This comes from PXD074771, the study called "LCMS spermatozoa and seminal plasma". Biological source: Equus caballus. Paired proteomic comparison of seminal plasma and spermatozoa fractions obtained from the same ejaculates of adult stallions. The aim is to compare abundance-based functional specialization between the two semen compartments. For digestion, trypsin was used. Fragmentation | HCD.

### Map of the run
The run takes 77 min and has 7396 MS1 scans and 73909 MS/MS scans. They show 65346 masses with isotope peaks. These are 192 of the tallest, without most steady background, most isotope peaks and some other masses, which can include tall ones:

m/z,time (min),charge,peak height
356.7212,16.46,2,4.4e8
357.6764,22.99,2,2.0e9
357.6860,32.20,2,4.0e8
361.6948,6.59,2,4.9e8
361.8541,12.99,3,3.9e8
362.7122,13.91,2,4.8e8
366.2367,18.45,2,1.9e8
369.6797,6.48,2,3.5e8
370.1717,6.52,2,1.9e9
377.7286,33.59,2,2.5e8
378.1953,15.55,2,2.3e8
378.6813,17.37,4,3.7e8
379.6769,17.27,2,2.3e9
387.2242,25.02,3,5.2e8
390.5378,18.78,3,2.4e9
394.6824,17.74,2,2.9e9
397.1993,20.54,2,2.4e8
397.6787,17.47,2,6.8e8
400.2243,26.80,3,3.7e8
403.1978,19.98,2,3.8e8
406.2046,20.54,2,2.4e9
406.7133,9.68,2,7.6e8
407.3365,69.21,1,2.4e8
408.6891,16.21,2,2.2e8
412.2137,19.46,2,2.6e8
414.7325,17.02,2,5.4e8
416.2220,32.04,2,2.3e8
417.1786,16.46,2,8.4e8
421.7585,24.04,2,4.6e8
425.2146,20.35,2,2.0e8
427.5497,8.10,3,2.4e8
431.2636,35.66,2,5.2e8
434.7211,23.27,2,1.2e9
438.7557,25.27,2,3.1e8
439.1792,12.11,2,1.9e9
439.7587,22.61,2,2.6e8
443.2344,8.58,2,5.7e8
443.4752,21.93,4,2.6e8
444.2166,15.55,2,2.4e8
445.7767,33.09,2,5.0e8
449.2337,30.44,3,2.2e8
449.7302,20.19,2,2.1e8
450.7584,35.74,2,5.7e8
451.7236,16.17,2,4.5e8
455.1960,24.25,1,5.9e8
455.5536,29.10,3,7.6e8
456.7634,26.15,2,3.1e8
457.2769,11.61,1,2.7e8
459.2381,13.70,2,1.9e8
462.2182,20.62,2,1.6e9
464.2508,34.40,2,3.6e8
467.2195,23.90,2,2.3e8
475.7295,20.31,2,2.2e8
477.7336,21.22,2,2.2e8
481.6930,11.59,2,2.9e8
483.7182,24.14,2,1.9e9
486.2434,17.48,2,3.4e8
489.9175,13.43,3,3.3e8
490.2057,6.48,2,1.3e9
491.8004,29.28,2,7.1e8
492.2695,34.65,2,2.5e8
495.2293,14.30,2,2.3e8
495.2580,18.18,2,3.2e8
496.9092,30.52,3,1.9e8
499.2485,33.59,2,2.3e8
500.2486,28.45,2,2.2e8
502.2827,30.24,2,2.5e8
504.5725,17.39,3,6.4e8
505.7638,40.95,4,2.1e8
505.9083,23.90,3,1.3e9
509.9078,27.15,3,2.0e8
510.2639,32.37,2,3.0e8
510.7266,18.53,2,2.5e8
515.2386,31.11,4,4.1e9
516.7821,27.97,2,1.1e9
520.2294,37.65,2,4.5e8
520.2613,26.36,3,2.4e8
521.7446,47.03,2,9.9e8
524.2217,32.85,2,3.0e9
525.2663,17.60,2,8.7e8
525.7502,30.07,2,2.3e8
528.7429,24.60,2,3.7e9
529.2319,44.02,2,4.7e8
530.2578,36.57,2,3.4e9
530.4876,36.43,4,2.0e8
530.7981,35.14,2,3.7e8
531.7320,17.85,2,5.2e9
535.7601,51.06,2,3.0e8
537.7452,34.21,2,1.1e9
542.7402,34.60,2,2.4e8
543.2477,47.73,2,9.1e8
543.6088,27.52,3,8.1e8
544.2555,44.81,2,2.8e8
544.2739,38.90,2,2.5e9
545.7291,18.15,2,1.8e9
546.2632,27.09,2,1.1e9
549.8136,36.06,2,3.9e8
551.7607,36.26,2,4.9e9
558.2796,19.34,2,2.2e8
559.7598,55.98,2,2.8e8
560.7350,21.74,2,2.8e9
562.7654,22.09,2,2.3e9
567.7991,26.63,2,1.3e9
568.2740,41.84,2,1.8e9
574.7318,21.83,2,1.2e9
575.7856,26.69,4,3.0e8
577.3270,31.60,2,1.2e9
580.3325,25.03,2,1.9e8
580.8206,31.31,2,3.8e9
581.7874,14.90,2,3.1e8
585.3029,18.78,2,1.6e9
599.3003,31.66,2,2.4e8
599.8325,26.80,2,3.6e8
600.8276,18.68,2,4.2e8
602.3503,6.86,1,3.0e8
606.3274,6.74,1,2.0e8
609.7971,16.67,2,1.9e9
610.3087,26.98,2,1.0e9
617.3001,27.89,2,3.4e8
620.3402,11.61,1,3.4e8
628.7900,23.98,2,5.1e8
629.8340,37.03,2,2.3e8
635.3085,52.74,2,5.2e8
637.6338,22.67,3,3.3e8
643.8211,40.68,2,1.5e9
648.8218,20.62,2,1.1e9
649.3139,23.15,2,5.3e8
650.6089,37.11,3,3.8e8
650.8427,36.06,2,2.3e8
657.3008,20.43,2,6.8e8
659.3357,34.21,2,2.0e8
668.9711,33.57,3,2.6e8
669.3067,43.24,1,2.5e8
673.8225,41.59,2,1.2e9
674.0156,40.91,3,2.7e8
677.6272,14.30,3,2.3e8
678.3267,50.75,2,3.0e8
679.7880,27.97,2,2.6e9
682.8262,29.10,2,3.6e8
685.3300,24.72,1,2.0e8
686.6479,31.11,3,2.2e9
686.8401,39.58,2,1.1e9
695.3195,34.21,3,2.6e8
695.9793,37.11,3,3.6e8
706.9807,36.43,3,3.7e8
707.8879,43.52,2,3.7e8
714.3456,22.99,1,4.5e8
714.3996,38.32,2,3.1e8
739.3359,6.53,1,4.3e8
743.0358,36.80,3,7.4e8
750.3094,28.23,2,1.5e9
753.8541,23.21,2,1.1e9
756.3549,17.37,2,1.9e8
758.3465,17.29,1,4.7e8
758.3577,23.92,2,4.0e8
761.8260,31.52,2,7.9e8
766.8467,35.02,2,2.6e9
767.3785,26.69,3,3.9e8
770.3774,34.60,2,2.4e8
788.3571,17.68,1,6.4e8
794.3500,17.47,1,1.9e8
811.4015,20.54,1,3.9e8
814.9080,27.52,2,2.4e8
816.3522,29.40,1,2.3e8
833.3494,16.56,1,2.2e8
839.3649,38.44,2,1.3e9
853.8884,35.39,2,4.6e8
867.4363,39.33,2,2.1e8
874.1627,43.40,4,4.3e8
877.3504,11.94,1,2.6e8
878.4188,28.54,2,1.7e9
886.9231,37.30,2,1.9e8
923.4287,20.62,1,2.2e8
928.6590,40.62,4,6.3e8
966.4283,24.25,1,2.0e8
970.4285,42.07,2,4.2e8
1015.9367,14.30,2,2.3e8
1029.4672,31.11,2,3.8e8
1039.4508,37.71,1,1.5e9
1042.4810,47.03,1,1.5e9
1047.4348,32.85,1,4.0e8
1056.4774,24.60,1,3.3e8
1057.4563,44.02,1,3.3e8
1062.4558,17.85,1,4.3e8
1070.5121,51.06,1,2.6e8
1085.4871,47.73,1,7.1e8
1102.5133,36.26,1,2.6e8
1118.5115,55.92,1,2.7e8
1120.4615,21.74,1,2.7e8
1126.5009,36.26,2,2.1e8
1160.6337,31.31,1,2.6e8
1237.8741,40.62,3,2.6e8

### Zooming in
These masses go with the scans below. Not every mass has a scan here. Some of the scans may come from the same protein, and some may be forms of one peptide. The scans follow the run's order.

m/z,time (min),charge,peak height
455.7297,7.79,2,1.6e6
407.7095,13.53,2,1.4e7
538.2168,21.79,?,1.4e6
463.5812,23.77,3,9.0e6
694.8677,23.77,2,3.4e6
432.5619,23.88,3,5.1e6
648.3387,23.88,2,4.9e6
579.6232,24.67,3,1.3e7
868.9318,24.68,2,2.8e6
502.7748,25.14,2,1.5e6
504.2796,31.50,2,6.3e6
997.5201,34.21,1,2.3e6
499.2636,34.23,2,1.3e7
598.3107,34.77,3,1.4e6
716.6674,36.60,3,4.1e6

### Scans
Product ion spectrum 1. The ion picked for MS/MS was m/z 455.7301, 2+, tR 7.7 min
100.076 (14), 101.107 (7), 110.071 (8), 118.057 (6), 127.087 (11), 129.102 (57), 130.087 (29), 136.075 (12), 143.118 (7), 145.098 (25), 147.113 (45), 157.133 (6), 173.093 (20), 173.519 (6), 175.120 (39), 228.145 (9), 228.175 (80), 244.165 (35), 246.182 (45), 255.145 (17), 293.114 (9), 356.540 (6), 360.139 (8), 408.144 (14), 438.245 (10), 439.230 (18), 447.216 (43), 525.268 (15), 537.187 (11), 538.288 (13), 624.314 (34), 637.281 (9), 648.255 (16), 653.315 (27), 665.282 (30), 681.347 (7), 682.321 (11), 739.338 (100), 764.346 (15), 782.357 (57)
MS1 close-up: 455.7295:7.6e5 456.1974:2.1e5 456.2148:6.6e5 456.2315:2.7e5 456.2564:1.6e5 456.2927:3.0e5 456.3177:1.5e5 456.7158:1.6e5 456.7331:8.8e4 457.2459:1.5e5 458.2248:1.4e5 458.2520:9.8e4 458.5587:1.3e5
Ion assignments: a1 101.107, y1-H2O 129.102, y1-NH3 130.087, imm Y 136.075, y1 147.113, y2 246.182, precursor-NH3++ 447.216, internal EDYE 537.187, y4 538.288, a5 637.281, b5-NH3 648.255, y5 653.315, b5 665.282, b6 764.346, y6 782.357
Match: KEDYEVK (0.99)
From: Serine protease 8 (PRSS8, F7BC37)

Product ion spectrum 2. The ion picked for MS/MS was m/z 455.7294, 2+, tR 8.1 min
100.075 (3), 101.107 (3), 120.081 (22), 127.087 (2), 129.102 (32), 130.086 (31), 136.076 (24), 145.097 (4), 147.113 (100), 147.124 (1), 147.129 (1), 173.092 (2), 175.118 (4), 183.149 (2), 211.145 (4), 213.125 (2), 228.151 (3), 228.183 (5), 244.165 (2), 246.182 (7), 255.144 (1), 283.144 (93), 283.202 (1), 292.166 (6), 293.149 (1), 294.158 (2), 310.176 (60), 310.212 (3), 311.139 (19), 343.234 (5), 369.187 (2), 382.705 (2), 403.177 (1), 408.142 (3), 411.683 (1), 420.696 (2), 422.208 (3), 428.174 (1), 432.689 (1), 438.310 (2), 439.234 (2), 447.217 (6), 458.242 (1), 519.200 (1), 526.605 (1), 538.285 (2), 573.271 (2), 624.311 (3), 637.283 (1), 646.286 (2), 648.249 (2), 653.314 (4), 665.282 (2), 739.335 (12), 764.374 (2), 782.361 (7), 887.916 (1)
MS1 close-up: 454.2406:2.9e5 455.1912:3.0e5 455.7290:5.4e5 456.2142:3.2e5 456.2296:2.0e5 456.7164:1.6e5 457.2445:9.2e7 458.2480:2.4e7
Same precursor as scan 1 and at about the same time. Recurring here: scan 1's b5, y1, y2, y4, y5 and y6.
Ion assignments: a1 101.107, y1-H2O 129.102, y1-NH3 130.086, imm Y 136.076, y1 147.113, y2 246.182, internal EDY 408.142, precursor-NH3++ 447.217, b4-NH3 519.200, y4 538.285, a5 637.283, b5-NH3 648.249, y5 653.314, b5 665.282, y6 782.361
Match: KEDYEVK (0.98)
From: Serine protease 8 (PRSS8, F7BC37)

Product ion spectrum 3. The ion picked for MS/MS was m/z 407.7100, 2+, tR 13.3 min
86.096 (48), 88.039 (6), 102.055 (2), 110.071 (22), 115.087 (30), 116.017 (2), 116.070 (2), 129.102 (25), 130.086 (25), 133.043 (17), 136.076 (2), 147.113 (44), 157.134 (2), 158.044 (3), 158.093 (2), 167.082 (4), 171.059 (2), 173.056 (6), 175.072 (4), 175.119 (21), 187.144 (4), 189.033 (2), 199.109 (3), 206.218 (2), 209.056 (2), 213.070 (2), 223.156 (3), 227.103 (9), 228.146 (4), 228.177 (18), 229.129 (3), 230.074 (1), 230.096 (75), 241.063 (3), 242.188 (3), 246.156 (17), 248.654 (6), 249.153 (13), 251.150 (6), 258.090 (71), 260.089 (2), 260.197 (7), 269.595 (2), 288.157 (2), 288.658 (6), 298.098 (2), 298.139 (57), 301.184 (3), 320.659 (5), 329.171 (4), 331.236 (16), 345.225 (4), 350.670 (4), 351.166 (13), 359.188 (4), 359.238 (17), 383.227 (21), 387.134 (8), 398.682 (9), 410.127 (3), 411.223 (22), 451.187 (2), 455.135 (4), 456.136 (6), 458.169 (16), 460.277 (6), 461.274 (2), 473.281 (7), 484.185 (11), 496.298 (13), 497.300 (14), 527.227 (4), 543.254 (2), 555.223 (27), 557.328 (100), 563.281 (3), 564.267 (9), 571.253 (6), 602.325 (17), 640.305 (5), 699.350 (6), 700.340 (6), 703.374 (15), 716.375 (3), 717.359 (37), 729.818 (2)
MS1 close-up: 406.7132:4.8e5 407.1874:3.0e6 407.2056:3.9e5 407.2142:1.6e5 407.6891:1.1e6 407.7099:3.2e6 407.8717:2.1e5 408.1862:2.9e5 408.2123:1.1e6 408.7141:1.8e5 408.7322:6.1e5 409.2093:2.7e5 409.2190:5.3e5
Ion assignments: imm L/I 86.096, imm E 102.055, y1-H2O 129.102, y1-NH3 130.086, imm C(cam) 133.043, y1 147.113, internal PE-CO 199.109, internal PE 227.103, a2 230.096, y2-H2O 242.188, b2 258.090, y2 260.197, internal PEA 298.139, y3 331.236, y6-NH3++ 350.670, y6++ 359.188, internal C[Carbamidomethyl]PE 387.134, internal PEAI 411.223, internal C[Carbamidomethyl]PEA 458.169, y4 460.277, b4 484.185, a5 527.227, b5 555.223, y5 557.328, y6-H2O 699.350, y6-NH3 700.340, y6 717.359
Match: PC[Carbamidomethyl]PEAIK (0.99)
From: Tetraspanin (CD9, A0A9L0S9I6)

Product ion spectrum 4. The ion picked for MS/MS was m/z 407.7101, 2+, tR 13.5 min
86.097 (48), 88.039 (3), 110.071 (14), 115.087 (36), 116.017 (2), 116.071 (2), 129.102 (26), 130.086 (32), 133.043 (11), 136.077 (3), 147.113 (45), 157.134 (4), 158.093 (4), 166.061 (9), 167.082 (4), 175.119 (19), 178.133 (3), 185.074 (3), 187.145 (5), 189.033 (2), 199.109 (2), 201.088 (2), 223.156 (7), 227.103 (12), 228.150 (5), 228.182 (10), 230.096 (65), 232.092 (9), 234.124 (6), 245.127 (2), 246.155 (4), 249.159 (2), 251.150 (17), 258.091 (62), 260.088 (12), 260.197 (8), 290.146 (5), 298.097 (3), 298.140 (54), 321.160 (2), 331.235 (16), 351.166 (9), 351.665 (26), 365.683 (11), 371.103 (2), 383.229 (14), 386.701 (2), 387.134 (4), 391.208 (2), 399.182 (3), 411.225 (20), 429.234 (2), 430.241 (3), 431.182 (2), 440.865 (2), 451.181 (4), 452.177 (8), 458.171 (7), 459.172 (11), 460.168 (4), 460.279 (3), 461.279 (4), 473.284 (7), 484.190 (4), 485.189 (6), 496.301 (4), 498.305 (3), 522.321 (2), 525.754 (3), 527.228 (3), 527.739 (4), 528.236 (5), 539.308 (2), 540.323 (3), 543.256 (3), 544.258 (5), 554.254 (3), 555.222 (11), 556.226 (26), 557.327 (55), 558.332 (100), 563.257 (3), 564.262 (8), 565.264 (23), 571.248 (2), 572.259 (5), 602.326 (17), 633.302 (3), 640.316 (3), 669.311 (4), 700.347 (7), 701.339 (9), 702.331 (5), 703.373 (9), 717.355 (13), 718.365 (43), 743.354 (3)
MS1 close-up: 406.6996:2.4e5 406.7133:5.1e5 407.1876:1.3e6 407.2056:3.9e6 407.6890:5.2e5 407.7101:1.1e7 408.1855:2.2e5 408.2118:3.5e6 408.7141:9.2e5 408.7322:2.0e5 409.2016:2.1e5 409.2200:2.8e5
Same precursor as scan 3 and at about the same time. Recurring here: that scan's b4, b5, y1, y2, y3, y4, y5 and y6.
Ion assignments: imm L/I 86.097, y1-H2O 129.102, y1-NH3 130.086, imm C(cam) 133.043, y1 147.113, a2 230.096, b2 258.091, y2 260.197, internal PEA 298.140, y3 331.235, internal C[Carbamidomethyl]PE 387.134, internal PEAI 411.225, internal C[Carbamidomethyl]PEA 458.171, y4 460.279, b4 484.190, a5 527.228, b5 555.222, y5 557.327, y6 717.355
Match: PC[Carbamidomethyl]PEAIK (0.99)
From: Tetraspanin (CD9, A0A9L0S9I6)

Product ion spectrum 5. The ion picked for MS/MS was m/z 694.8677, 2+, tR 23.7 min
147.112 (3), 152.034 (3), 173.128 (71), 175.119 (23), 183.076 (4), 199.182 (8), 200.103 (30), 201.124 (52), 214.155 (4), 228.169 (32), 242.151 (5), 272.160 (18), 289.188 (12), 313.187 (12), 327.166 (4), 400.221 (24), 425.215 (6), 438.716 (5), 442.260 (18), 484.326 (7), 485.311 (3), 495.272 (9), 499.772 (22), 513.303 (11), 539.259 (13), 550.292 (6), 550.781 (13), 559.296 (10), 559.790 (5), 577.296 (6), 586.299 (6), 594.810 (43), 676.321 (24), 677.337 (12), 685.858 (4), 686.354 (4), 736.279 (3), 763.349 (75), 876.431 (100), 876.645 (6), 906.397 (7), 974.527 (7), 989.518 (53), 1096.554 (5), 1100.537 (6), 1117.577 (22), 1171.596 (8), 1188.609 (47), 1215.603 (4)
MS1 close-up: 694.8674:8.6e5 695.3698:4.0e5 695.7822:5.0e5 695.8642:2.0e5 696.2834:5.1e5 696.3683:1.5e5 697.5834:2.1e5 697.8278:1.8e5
Ion assignments: a2 173.128, y1 175.119, internal AQ 200.103, b2 201.124, internal QI-CO 214.155, internal QI 242.151, b3 272.160, internal AQI 313.187, b4 400.221, y3 425.215, y7++ 438.716, a5 485.311, b5 513.303, y4 539.259, y9-H2O++ 550.292, y9-NH3++ 550.781, y9++ 559.296, y10-NH3++ 586.299, y10++ 594.810, y5 676.321, precursor-H2O++ 685.858, precursor-NH3++ 686.354, y6 763.349, y7 876.431, y8 989.518, y9 1117.577, y10-NH3 1171.596, y10 1188.609
Match: TVAQIISHNSYR (0.99)
From: Serine protease 8 (PRSS8, F7BC37)

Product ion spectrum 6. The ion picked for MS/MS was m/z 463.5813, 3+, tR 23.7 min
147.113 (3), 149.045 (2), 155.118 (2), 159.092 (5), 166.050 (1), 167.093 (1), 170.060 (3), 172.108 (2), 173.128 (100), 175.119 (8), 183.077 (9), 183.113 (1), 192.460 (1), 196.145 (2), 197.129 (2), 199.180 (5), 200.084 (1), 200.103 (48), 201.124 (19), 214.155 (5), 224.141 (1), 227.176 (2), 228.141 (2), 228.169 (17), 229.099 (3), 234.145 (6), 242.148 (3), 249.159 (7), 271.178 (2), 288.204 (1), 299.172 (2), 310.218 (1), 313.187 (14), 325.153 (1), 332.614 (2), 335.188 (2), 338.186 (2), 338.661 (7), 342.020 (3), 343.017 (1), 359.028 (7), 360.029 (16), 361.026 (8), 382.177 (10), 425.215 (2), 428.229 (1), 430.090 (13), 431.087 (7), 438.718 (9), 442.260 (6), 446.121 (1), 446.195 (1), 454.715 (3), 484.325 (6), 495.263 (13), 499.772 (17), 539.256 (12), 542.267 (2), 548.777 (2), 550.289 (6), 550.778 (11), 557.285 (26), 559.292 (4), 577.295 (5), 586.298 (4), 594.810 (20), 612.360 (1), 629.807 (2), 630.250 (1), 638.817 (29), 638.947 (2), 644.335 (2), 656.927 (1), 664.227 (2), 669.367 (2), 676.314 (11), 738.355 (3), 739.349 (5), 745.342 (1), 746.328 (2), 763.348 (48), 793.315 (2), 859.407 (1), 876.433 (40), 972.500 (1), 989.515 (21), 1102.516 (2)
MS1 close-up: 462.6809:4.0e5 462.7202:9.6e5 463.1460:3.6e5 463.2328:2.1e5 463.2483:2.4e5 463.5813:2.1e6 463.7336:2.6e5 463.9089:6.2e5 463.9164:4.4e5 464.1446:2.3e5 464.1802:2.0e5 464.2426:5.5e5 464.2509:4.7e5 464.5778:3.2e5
Same neutral mass as scan 5, in a different charge state and at about the same time. Recurring here: that scan's y4, y5, y6, y7, y7++, y8, y9++ and y10++.
Ion assignments: internal AQ-CO 172.108, a2 173.128, y1 175.119, b2-H2O 183.113, internal II-CO 199.180, internal AQ 200.103, b2 201.124, internal QI-CO 214.155, internal II 227.176, internal QI 242.148, internal VAQ 299.172, internal AQI 313.187, y2 338.186, y5++ 338.661, y6++ 382.177, y3 425.215, y7++ 438.718, y8++ 495.263, y4 539.256, y9-H2O++ 550.289, y9-NH3++ 550.778, y9++ 559.292, y10-NH3++ 586.298, y10++ 594.810, y11++ 644.335, y5 676.314, y6-H2O 745.342, y6-NH3 746.328, y6 763.348, y7-NH3 859.407, y7 876.433, y8-NH3 972.500, y8 989.515
Match: TVAQIISHNSYR (0.99)
From: Serine protease 8 (PRSS8, F7BC37)

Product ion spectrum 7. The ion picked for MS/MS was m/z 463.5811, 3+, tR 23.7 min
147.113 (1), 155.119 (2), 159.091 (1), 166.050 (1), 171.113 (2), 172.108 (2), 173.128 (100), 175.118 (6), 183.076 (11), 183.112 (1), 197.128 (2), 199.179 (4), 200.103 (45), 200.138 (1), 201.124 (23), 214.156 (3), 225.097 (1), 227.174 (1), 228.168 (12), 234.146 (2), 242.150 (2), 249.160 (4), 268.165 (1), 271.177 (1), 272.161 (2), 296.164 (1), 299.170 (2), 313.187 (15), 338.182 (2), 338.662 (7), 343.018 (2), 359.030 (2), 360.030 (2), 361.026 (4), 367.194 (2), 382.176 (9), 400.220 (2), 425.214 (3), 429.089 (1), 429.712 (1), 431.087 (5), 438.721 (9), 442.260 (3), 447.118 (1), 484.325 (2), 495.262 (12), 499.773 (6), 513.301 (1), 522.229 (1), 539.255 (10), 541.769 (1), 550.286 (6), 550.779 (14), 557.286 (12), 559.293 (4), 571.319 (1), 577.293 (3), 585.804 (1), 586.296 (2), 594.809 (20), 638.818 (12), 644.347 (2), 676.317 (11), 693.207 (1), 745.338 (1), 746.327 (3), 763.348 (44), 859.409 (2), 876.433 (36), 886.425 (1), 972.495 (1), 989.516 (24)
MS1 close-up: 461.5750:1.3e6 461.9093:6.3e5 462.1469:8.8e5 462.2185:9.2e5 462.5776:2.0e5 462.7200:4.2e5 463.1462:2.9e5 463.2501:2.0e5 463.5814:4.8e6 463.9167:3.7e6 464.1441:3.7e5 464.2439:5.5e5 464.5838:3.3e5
The same precursor as scan 6 and at about the same time. Recurring here: that scan's y6++, y7, y7++, y8, y8++, y9++, y10++ and y11++.
Ion assignments: internal VA 171.113, internal AQ-CO 172.108, a2 173.128, y1 175.118, b2-H2O 183.112, internal II-CO 199.179, internal AQ 200.103, b2 201.124, internal QI-CO 214.156, internal SH 225.097, internal II 227.174, internal QI 242.150, b3 272.161, internal VAQ 299.170, internal AQI 313.187, y2 338.182, y5++ 338.662, y6++ 382.176, b4 400.220, y3 425.214, y7-H2O++ 429.712, y7++ 438.721, y8++ 495.262, b5 513.301, y4-NH3 522.229, y4 539.255, y9-H2O++ 550.286, y9-NH3++ 550.779, y9++ 559.293, y10-H2O++ 585.804, y10-NH3++ 586.296, y10++ 594.809, y11++ 644.347, y5 676.317, y6-H2O 745.338, y6-NH3 746.327, y6 763.348, y7-NH3 859.409, y7 876.433, y8-NH3 972.495, y8 989.516
Match: TVAQIISHNSYR (0.99)
From: Serine protease 8 (PRSS8, F7BC37)

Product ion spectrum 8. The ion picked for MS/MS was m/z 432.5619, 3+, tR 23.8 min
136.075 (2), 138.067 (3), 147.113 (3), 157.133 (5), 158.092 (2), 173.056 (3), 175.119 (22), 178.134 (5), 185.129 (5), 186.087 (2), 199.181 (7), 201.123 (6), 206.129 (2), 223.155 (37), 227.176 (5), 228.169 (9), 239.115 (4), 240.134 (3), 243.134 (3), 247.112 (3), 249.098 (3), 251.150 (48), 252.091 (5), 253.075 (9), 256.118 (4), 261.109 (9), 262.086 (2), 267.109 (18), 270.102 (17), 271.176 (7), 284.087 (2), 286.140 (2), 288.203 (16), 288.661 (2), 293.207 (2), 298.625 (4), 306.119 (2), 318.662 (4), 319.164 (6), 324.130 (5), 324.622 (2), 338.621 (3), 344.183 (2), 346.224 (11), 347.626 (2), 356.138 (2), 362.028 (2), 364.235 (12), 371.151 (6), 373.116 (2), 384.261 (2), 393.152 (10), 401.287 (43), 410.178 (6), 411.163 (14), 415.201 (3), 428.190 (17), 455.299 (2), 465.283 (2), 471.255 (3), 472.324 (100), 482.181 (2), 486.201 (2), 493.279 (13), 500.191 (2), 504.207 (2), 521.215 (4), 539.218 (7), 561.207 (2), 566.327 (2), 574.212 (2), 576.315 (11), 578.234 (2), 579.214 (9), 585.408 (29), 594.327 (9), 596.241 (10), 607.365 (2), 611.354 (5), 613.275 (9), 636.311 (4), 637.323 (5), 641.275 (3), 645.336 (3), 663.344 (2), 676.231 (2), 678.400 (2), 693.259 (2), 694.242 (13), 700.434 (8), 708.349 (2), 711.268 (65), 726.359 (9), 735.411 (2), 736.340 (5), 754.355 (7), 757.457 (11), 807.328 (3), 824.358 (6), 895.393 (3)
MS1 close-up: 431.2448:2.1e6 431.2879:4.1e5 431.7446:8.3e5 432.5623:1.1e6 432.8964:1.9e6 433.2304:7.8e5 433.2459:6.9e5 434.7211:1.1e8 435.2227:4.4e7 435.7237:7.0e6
Ion assignments: internal IA-CO 157.133, y1-NH3 158.092, internal GD 173.056, y1 175.119, internal IA 185.129, internal QG 186.087, internal LL-CO 199.181, internal LL 227.176, a2 239.115, b2-H2O 249.098, b5-H2O++ 261.109, b2 267.109, y2-NH3 271.176, internal GDI 286.140, y2 288.203, y5++ 293.207, b6++ 298.625, b3-H2O 306.119, b3 324.130, b7-NH3++ 347.626, b7++ 356.138, y3-NH3 384.261, b4-H2O 393.152, y3 401.287, b4 411.163, y4-NH3 455.299, y4 472.324, b5-H2O 521.215, b5 539.218, b6-H2O 578.234, b6-NH3 579.214, y5 585.408, b6 596.241, b7-H2O 693.259, b7-NH3 694.242, y6 700.434, b7 711.268, y7 757.457, b8-NH3 807.328, b8 824.358, b9 895.393
Match: HEGSQGDIALLR (0.99)
From: Serine protease 8 (PRSS8, F7BC37)

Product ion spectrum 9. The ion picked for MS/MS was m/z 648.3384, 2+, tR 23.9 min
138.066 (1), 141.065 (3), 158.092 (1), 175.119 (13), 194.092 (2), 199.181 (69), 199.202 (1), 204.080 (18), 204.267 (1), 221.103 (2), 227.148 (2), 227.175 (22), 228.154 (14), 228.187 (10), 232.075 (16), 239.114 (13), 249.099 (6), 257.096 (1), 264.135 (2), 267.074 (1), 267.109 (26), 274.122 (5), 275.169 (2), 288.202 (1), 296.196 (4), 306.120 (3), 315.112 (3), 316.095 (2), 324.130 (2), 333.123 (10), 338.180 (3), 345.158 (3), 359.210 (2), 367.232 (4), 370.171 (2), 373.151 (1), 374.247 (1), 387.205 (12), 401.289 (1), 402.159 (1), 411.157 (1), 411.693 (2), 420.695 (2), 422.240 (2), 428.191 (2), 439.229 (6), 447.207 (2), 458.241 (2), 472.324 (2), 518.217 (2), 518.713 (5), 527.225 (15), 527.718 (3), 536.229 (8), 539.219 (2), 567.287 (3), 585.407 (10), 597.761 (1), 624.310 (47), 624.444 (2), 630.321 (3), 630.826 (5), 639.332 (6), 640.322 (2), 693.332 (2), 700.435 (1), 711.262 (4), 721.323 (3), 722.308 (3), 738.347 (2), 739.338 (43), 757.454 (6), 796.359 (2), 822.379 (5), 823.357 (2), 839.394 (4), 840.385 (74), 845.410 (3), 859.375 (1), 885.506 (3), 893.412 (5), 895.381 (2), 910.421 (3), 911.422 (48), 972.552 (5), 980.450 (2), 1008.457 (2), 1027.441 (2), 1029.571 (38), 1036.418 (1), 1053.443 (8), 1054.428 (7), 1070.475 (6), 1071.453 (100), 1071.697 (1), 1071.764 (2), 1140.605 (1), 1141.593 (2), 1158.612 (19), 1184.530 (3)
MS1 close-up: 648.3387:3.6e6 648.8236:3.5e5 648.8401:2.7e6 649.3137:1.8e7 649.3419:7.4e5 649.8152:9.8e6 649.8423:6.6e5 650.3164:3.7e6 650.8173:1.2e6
The same neutral mass as scan 8, at another charge and at about the same time. Recurring here: scan 8's b9, y1, y2, y3, y4, y5, y6 and y7.
Ion assignments: y1-NH3 158.092, y1 175.119, a2 239.114, b2-H2O 249.099, b2 267.109, y2 288.202, b3-H2O 306.120, b3 324.130, y3 401.289, internal EGSQ 402.159, b4 411.157, y4 472.324, b5 539.219, y5 585.407, precursor-H2O++ 639.332, y6 700.435, b7 711.262, y7 757.454, y8 885.506, b9 895.381, y9 972.552, b10 1008.457, y10 1029.571, y11-H2O 1140.605, y11-NH3 1141.593, y11 1158.612
Match: HEGSQGDIALLR (0.99)
From: Serine protease 8 (PRSS8, F7BC37)
Probable second peptide in the scan: LIC[Carbamidomethyl]ATNGQTYR/2 at m/z 648.82, with b2 227.175, y2 338.180, b3 387.205, y3 439.229, b4 458.241, y4 567.287, y5 624.310, y6 738.347, y7 839.394

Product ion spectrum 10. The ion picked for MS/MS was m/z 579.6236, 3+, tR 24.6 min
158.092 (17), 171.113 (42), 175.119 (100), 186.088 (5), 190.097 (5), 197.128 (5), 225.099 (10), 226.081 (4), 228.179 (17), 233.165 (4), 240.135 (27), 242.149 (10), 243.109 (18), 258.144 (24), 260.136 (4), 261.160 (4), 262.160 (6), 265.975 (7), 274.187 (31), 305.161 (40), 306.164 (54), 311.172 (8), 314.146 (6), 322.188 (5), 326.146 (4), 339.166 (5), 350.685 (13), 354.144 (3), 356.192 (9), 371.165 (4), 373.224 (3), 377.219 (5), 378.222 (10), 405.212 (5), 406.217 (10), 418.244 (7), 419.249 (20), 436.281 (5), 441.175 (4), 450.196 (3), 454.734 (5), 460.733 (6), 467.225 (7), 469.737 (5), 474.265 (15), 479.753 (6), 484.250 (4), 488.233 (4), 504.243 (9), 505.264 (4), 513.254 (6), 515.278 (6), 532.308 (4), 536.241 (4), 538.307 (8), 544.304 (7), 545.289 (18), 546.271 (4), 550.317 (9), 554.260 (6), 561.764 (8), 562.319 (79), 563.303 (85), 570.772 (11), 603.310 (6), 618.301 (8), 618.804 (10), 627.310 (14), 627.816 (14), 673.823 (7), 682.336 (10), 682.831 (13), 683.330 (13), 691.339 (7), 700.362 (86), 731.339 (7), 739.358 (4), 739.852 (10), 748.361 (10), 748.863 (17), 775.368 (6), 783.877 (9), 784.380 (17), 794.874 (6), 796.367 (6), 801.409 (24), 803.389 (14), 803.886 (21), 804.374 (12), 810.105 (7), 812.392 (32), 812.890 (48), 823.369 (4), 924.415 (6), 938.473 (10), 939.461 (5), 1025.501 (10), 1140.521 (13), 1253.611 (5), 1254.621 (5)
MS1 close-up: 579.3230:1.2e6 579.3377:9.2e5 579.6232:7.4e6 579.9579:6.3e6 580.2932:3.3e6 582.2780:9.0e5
Ion assignments: y1-NH3 158.092, b2 171.113, y1 175.119, internal AN 186.088, internal SH 225.099, b3 242.149, internal NQ 243.109, y2 274.187, internal ANQ 314.146, internal SHT 326.146, b4-NH3 339.166, y6++ 350.685, b4 356.192, internal GANQ 371.165, internal DSHT 441.175, y8-H2O++ 460.733, b5-NH3 467.225, y8++ 469.737, y4 474.265, b5 484.250, y9-H2O++ 504.243, y9++ 513.254, y10-H2O++ 561.764, y10++ 570.772, y5 603.310, y11-H2O++ 618.301, y11-H2O++ iso1 618.804, y11++ 627.310, y11++ iso1 627.816, y12-H2O++ 682.336, y12-NH3++ 682.831, y6-NH3 683.330, y12++ 691.339, y6 700.362, y13-H2O++ 739.358, y13-NH3++ 739.852, y13++ 748.361, y13++ iso1 748.863, y14-NH3++ 775.368, y14++ 783.877, y7-NH3 784.380, y7 801.409, y15-H2O++ 803.389, y15-H2O++ iso1 803.886, y15++ 812.392, y15++ iso1 812.890, y8 938.473, y9 1025.501, y10 1140.521, y11 1253.611, y11 iso1 1254.621
Match: LGANQLDSHTPEAEVR (0.99)
From: Serine protease 8 (PRSS8, F7BC37)

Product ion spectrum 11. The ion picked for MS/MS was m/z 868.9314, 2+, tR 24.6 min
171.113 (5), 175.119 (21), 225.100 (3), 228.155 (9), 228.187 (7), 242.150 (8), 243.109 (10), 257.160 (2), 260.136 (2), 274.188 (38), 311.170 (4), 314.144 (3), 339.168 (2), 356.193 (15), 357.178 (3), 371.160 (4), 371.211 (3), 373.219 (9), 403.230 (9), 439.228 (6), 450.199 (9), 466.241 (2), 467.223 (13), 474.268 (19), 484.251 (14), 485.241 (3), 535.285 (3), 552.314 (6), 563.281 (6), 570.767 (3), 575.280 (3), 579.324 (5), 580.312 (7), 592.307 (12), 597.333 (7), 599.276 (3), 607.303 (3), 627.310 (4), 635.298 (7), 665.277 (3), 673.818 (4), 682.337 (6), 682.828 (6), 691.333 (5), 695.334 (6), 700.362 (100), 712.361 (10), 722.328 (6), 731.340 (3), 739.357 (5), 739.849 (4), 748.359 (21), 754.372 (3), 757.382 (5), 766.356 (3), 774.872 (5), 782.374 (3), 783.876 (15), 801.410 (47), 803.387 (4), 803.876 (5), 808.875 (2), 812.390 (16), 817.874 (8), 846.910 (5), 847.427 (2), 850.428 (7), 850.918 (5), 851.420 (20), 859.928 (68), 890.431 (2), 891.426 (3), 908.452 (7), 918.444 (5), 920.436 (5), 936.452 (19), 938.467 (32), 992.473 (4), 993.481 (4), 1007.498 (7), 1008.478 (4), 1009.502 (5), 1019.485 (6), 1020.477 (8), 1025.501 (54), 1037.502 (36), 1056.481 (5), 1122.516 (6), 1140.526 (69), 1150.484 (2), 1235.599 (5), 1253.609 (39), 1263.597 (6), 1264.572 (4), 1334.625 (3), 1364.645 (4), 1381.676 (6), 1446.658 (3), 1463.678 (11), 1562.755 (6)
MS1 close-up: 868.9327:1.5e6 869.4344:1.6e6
Same neutral mass as scan 10, at another charge and at about the same time. The peaks in common include that scan's y10, y10++, y11, y11++, y12++, y13++, y14++ and y15++.
Ion assignments: b2 171.113, y1 175.119, internal SH 225.100, b3 242.150, internal NQ 243.109, y2-NH3 257.160, y2 274.188, internal ANQ 314.144, b4-NH3 339.168, b4 356.193, internal QLD 357.178, y3 403.230, b5-H2O 466.241, b5-NH3 467.223, y4 474.268, b5 484.251, y10++ 570.767, b6-H2O 579.324, b6-NH3 580.312, b6 597.333, y11++ 627.310, y12-H2O++ 682.337, y12-NH3++ 682.828, y12++ 691.333, b7-NH3 695.334, y6 700.362, b7 712.361, y13-H2O++ 739.357, y13-NH3++ 739.849, y13++ 748.359, y14-H2O++ 774.872, b8-NH3 782.374, y14++ 783.876, y7 801.410, y15-H2O++ 803.387, y15-NH3++ 803.876, y15++ 812.390, precursor-H2O++ 859.928, a9 908.452, b9-H2O 918.444, b9 936.452, y8 938.467, y9-H2O 1007.498, y9-NH3 1008.478, a10 1009.502, b10-H2O 1019.485, b10-NH3 1020.477, y9 1025.501, b10 1037.502, y10-H2O 1122.516, y10 1140.526, y11-H2O 1235.599, y11 1253.609, b12 1263.597, b13 1334.625, y12-NH3 1364.645, y12 1381.676, b14-NH3 1446.658, b14 1463.678, b15 1562.755
Match: LGANQLDSHTPEAEVR (0.99)
From: Serine protease 8 (PRSS8, F7BC37)

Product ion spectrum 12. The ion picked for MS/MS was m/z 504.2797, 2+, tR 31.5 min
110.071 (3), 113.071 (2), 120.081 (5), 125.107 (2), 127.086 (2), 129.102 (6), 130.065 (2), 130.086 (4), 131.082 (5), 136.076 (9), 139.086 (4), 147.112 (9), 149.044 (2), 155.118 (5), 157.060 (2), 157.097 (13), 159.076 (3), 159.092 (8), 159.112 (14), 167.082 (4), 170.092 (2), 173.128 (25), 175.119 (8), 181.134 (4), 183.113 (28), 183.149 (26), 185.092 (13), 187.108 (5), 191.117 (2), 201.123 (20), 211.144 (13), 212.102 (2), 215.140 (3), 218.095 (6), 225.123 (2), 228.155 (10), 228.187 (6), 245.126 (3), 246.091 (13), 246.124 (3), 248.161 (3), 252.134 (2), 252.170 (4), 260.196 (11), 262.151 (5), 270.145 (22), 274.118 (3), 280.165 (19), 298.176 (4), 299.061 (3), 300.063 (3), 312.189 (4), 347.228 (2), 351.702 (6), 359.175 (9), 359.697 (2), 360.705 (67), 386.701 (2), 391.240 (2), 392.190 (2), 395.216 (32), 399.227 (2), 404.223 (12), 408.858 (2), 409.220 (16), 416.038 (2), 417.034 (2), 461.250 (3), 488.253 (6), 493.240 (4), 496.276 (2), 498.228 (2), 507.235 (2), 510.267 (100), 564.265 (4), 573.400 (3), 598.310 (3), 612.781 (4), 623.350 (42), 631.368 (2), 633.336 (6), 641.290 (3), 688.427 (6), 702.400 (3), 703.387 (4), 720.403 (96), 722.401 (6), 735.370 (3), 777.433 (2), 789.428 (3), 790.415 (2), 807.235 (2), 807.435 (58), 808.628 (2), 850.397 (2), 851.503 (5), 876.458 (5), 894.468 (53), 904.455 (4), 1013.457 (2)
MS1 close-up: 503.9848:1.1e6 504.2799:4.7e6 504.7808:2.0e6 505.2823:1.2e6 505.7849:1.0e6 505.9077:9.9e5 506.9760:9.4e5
Ion assignments: imm F 120.081, internal SP-CO 157.097, internal SP-H2O 167.082, a2 173.128, y1 175.119, b2-H2O 183.113, internal PI-CO 183.149, internal SP 185.092, b2 201.123, internal PI 211.144, internal IT 215.140, y2-NH3 245.126, y2 262.151, b3-H2O 270.145, internal SPI-H2O 280.165, internal SPI 298.176, internal PIT 312.189, y6-H2O++ 351.702, y6++ 360.705, y3-NH3 392.190, y7-H2O++ 395.216, internal SPIT 399.227, y7++ 404.223, y3 409.220, y4-NH3 493.240, y4 510.267, y5 623.350, y6 720.403, y7-H2O 789.428, y7-NH3 790.415, y7 807.435, y8-H2O 876.458, y8 894.468
Match: LSSPITFSR (0.99)
From: Serine protease 8 (PRSS8, F7BC37)

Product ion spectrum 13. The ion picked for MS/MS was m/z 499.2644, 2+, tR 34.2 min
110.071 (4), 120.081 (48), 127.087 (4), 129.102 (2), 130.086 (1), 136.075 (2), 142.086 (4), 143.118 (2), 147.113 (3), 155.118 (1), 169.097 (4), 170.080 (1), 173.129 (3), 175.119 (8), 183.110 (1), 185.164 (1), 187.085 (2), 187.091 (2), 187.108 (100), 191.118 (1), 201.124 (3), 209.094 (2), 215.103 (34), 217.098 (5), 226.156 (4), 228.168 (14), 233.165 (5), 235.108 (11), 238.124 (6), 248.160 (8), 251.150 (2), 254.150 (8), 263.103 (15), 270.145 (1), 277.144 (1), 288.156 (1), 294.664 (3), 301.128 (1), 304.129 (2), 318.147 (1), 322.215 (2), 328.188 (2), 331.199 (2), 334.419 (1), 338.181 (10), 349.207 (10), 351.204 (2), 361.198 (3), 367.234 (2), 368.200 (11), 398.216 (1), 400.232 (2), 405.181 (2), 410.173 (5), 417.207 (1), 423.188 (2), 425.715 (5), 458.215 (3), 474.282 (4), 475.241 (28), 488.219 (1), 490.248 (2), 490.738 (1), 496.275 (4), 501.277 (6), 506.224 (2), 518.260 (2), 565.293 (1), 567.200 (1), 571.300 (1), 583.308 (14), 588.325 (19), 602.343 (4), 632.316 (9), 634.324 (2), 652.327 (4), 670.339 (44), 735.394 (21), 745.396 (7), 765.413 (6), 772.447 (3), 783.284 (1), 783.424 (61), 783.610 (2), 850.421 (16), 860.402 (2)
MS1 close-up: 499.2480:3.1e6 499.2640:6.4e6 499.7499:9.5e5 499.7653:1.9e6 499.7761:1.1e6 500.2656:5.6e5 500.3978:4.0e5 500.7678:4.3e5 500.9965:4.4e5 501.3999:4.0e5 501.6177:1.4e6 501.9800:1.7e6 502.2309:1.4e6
Ion assignments: imm F 120.081, y1-H2O 129.102, y1-NH3 130.086, y1 147.113, internal LS-CO 173.129, a2 187.108, internal LS 201.124, b2 215.103, internal SF-H2O 217.098, internal SF 235.108, y2 248.160, internal LSS-H2O 270.145, internal LSS 288.156, b3 328.188, y3-H2O 331.199, y3 349.207, internal SSFT 423.188, y4 496.275, y5-H2O 565.293, y5 583.308, y6-H2O 652.327, y6 670.339, y7-H2O 765.413, y7 783.424
Match: DVLSSFTTK (0.99)
From: Tetraspanin (CD9, A0A9L0S9I6)

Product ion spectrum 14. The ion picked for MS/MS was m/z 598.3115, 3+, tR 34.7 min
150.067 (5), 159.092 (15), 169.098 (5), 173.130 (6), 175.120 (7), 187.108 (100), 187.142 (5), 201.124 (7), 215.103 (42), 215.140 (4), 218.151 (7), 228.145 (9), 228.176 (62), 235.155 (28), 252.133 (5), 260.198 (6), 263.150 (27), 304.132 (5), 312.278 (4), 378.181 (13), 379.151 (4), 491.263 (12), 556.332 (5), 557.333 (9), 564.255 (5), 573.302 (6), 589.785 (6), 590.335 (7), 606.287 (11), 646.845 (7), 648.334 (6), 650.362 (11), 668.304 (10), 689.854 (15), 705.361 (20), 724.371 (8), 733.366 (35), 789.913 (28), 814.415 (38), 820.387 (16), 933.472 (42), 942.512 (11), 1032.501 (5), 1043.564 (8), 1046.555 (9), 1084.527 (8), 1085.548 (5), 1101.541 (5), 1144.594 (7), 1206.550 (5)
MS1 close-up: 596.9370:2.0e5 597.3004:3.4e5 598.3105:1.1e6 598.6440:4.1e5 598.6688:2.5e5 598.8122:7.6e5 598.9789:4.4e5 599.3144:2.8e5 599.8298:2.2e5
Against scan 13, the neutral mass is about 795.40 Da heavier. The peaks in common include scan 13's b2. Moved by the same mass: scan 13's y1 to 942.512 (y8 here), y2 to 1043.564 (y9 here), y3 to 1144.594 (y10 here).
Ion assignments: internal LS-CO 173.130, a2 187.108, internal LS 201.124, b2 215.103, y2 260.198, y5 557.333, internal PC[Carbamidomethyl]PEAI 668.304, y12++ 689.854, y13-H2O++ 724.371, y13++ 733.366, y14++ 789.913, y7 814.415, y8 942.512, y9 1043.564, y10 1144.594
Match: DVLSSFTTKPC[Carbamidomethyl]PEAIK (0.99)
From: Tetraspanin (CD9, A0A9L0S9I6)

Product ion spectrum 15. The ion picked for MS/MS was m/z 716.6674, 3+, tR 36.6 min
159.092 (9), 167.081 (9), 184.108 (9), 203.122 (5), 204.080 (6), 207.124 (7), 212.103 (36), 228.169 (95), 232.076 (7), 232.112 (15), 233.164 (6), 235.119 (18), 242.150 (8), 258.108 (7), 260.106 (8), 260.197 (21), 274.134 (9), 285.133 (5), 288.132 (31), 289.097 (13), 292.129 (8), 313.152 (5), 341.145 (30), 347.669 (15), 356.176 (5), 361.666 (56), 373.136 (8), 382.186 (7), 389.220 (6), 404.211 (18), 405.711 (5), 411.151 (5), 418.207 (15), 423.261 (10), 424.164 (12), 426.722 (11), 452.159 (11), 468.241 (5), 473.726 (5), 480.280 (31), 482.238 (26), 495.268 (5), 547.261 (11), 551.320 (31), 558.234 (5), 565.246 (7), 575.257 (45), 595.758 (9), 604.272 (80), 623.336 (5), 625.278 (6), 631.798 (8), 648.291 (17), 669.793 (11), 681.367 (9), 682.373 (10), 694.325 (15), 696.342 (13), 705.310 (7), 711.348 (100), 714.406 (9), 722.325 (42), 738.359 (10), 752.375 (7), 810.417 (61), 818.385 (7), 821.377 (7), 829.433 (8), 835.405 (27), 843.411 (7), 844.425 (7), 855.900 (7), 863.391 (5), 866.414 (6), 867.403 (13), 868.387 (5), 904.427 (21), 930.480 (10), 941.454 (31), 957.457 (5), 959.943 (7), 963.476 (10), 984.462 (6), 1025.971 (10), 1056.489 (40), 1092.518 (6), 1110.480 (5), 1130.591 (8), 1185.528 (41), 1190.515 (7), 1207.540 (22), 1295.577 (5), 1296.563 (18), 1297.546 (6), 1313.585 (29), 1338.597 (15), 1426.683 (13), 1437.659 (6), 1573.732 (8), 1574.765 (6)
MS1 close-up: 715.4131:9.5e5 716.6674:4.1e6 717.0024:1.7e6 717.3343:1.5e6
Ion assignments: a2 184.108, internal C[Carbamidomethyl]A-CO 204.080, internal PH-CO 207.124, b2 212.103, internal C[Carbamidomethyl]A 232.076, internal VC[Carbamidomethyl]-CO 232.112, internal PH 235.119, internal IQ 242.150, internal QE 258.108, internal VC[Carbamidomethyl] 260.106, y2 260.197, internal HF 285.133, b5++ 288.132, internal C[Carbamidomethyl]AG 289.097, internal AGY 292.129, a3 313.152, b3 341.145, y6-NH3++ 347.669, y6++ 356.176, b6++ 361.666, internal QED 373.136, internal PHF 382.186, internal FIQ 389.220, y7++ 405.711, b7++ 418.207, y3 423.261, internal C[Carbamidomethyl]AGY 452.159, b8-NH3++ 473.726, y4 480.280, b8++ 482.238, internal PHFI 495.268, a5 547.261, y5 551.320, b5-NH3 558.234, b5 575.257, b10-NH3++ 595.758, b10++ 604.272, y11-H2O++ 648.291, b11++ 669.793, y6-NH3 694.325, b6-NH3 705.310, y6 711.348, b6 722.325, internal PHFIQE 752.375, y7 810.417, b7-NH3 818.385, b7 835.405, y14++ 855.900, y15++ 904.427, y8 941.454, y16-H2O++ 959.943, b8 963.476, y17++ 1025.971, y9 1056.489, b9 1092.518, y10 1185.528, b10-NH3 1190.515, b10 1207.540, y11-H2O 1295.577, y11-NH3 1296.563, y11 1313.585, b11 1338.597, y12 1426.683, b12 1437.659, y13 1573.732
Match: PNEPHFIQEDMVC[Carbamidomethyl]AGYLK (0.99)
From: Serine protease 8 (PRSS8, F7BC37)

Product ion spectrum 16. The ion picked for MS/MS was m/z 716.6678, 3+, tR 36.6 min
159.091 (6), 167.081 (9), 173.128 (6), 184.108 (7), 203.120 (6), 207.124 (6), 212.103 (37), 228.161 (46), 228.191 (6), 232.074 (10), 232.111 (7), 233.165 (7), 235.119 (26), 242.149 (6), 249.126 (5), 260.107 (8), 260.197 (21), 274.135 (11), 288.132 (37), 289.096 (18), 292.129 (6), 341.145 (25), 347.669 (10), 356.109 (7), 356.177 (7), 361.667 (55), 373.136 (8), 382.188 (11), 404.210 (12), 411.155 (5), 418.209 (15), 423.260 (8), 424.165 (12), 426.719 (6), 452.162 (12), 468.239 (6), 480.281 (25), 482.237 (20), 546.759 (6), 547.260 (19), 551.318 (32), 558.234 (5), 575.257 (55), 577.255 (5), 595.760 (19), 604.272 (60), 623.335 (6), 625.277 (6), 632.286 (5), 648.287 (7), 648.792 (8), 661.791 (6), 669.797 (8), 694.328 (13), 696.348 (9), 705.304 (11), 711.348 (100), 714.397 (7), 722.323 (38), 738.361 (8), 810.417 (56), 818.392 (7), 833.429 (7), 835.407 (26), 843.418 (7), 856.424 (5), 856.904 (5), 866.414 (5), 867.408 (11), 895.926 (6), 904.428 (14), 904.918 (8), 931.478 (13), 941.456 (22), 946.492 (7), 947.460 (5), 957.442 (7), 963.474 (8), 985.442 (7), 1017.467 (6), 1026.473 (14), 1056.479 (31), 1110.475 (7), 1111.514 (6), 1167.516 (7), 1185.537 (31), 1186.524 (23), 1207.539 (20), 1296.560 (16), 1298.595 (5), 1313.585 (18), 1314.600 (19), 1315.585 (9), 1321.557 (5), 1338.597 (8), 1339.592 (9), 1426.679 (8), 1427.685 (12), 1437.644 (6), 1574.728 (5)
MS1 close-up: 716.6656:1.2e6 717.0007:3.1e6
Same precursor as scan 15 and at about the same time. Recurring here: scan 15's y6++, y7, y8, y9, y10, y11, y12 and y15++.
Ion assignments: a2 184.108, internal PH-CO 207.124, b2 212.103, internal C[Carbamidomethyl]A 232.074, internal VC[Carbamidomethyl]-CO 232.111, internal PH 235.119, internal IQ 242.149, internal VC[Carbamidomethyl] 260.107, y2 260.197, b5++ 288.132, internal C[Carbamidomethyl]AG 289.096, internal AGY 292.129, b3 341.145, y6-NH3++ 347.669, y6++ 356.177, b6++ 361.667, internal QED 373.136, internal PHF 382.188, b7++ 418.209, y3 423.260, internal C[Carbamidomethyl]AGY 452.162, y4 480.281, b8++ 482.237, b9++ 546.759, a5 547.260, y5 551.318, b5-NH3 558.234, b5 575.257, b10-NH3++ 595.760, b10++ 604.272, y11-H2O++ 648.287, y11-H2O++ iso1 648.792, b11++ 669.797, y6-NH3 694.328, b6-NH3 705.304, y6 711.348, b6 722.323, y7 810.417, b7 835.407, y15++ 904.428, y8 941.456, b8 963.474, y17-NH3++ 1017.467, y9 1056.479, y10-H2O 1167.516, y10 1185.537, b10 1207.539, y11-NH3 1296.560, y11 1313.585, b11-NH3 1321.557, y12 1426.679, y12 iso1 1427.685, b12 1437.644
Match: PNEPHFIQEDMVC[Carbamidomethyl]AGYLK (0.99)
From: Serine protease 8 (PRSS8, F7BC37)

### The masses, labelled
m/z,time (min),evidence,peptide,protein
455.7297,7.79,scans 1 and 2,KEDYEVK,PRSS8
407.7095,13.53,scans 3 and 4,PC[Carbamidomethyl]PEAIK,CD9
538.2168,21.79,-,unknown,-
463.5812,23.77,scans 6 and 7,TVAQIISHNSYR,PRSS8
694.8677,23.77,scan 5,TVAQIISHNSYR,PRSS8
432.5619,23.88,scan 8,HEGSQGDIALLR,PRSS8
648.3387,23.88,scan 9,HEGSQGDIALLR,PRSS8
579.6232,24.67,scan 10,LGANQLDSHTPEAEVR,PRSS8
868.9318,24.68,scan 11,LGANQLDSHTPEAEVR,PRSS8
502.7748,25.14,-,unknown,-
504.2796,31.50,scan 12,LSSPITFSR,PRSS8
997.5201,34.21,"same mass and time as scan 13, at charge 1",DVLSSFTTK,CD9
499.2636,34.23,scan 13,DVLSSFTTK,CD9
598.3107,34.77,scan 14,DVLSSFTTKPC[Carbamidomethyl]PEAIK,CD9
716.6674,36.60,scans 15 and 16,PNEPHFIQEDMVC[Carbamidomethyl]AGYLK,PRSS8

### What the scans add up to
- Scans 1, 2, 5, 6, 7, 8, 9, 10, 11, 12, 15 and 16: 6 peptides of Serine protease 8 (PRSS8, F7BC37). These scans cover residues 108-163 and 226-243 of its 353 residues.
- Scans 3, 4, 13 and 14: 3 peptides of Tetraspanin (CD9, A0A9L0S9I6). These scans cover residues 211-226 of its 268 residues.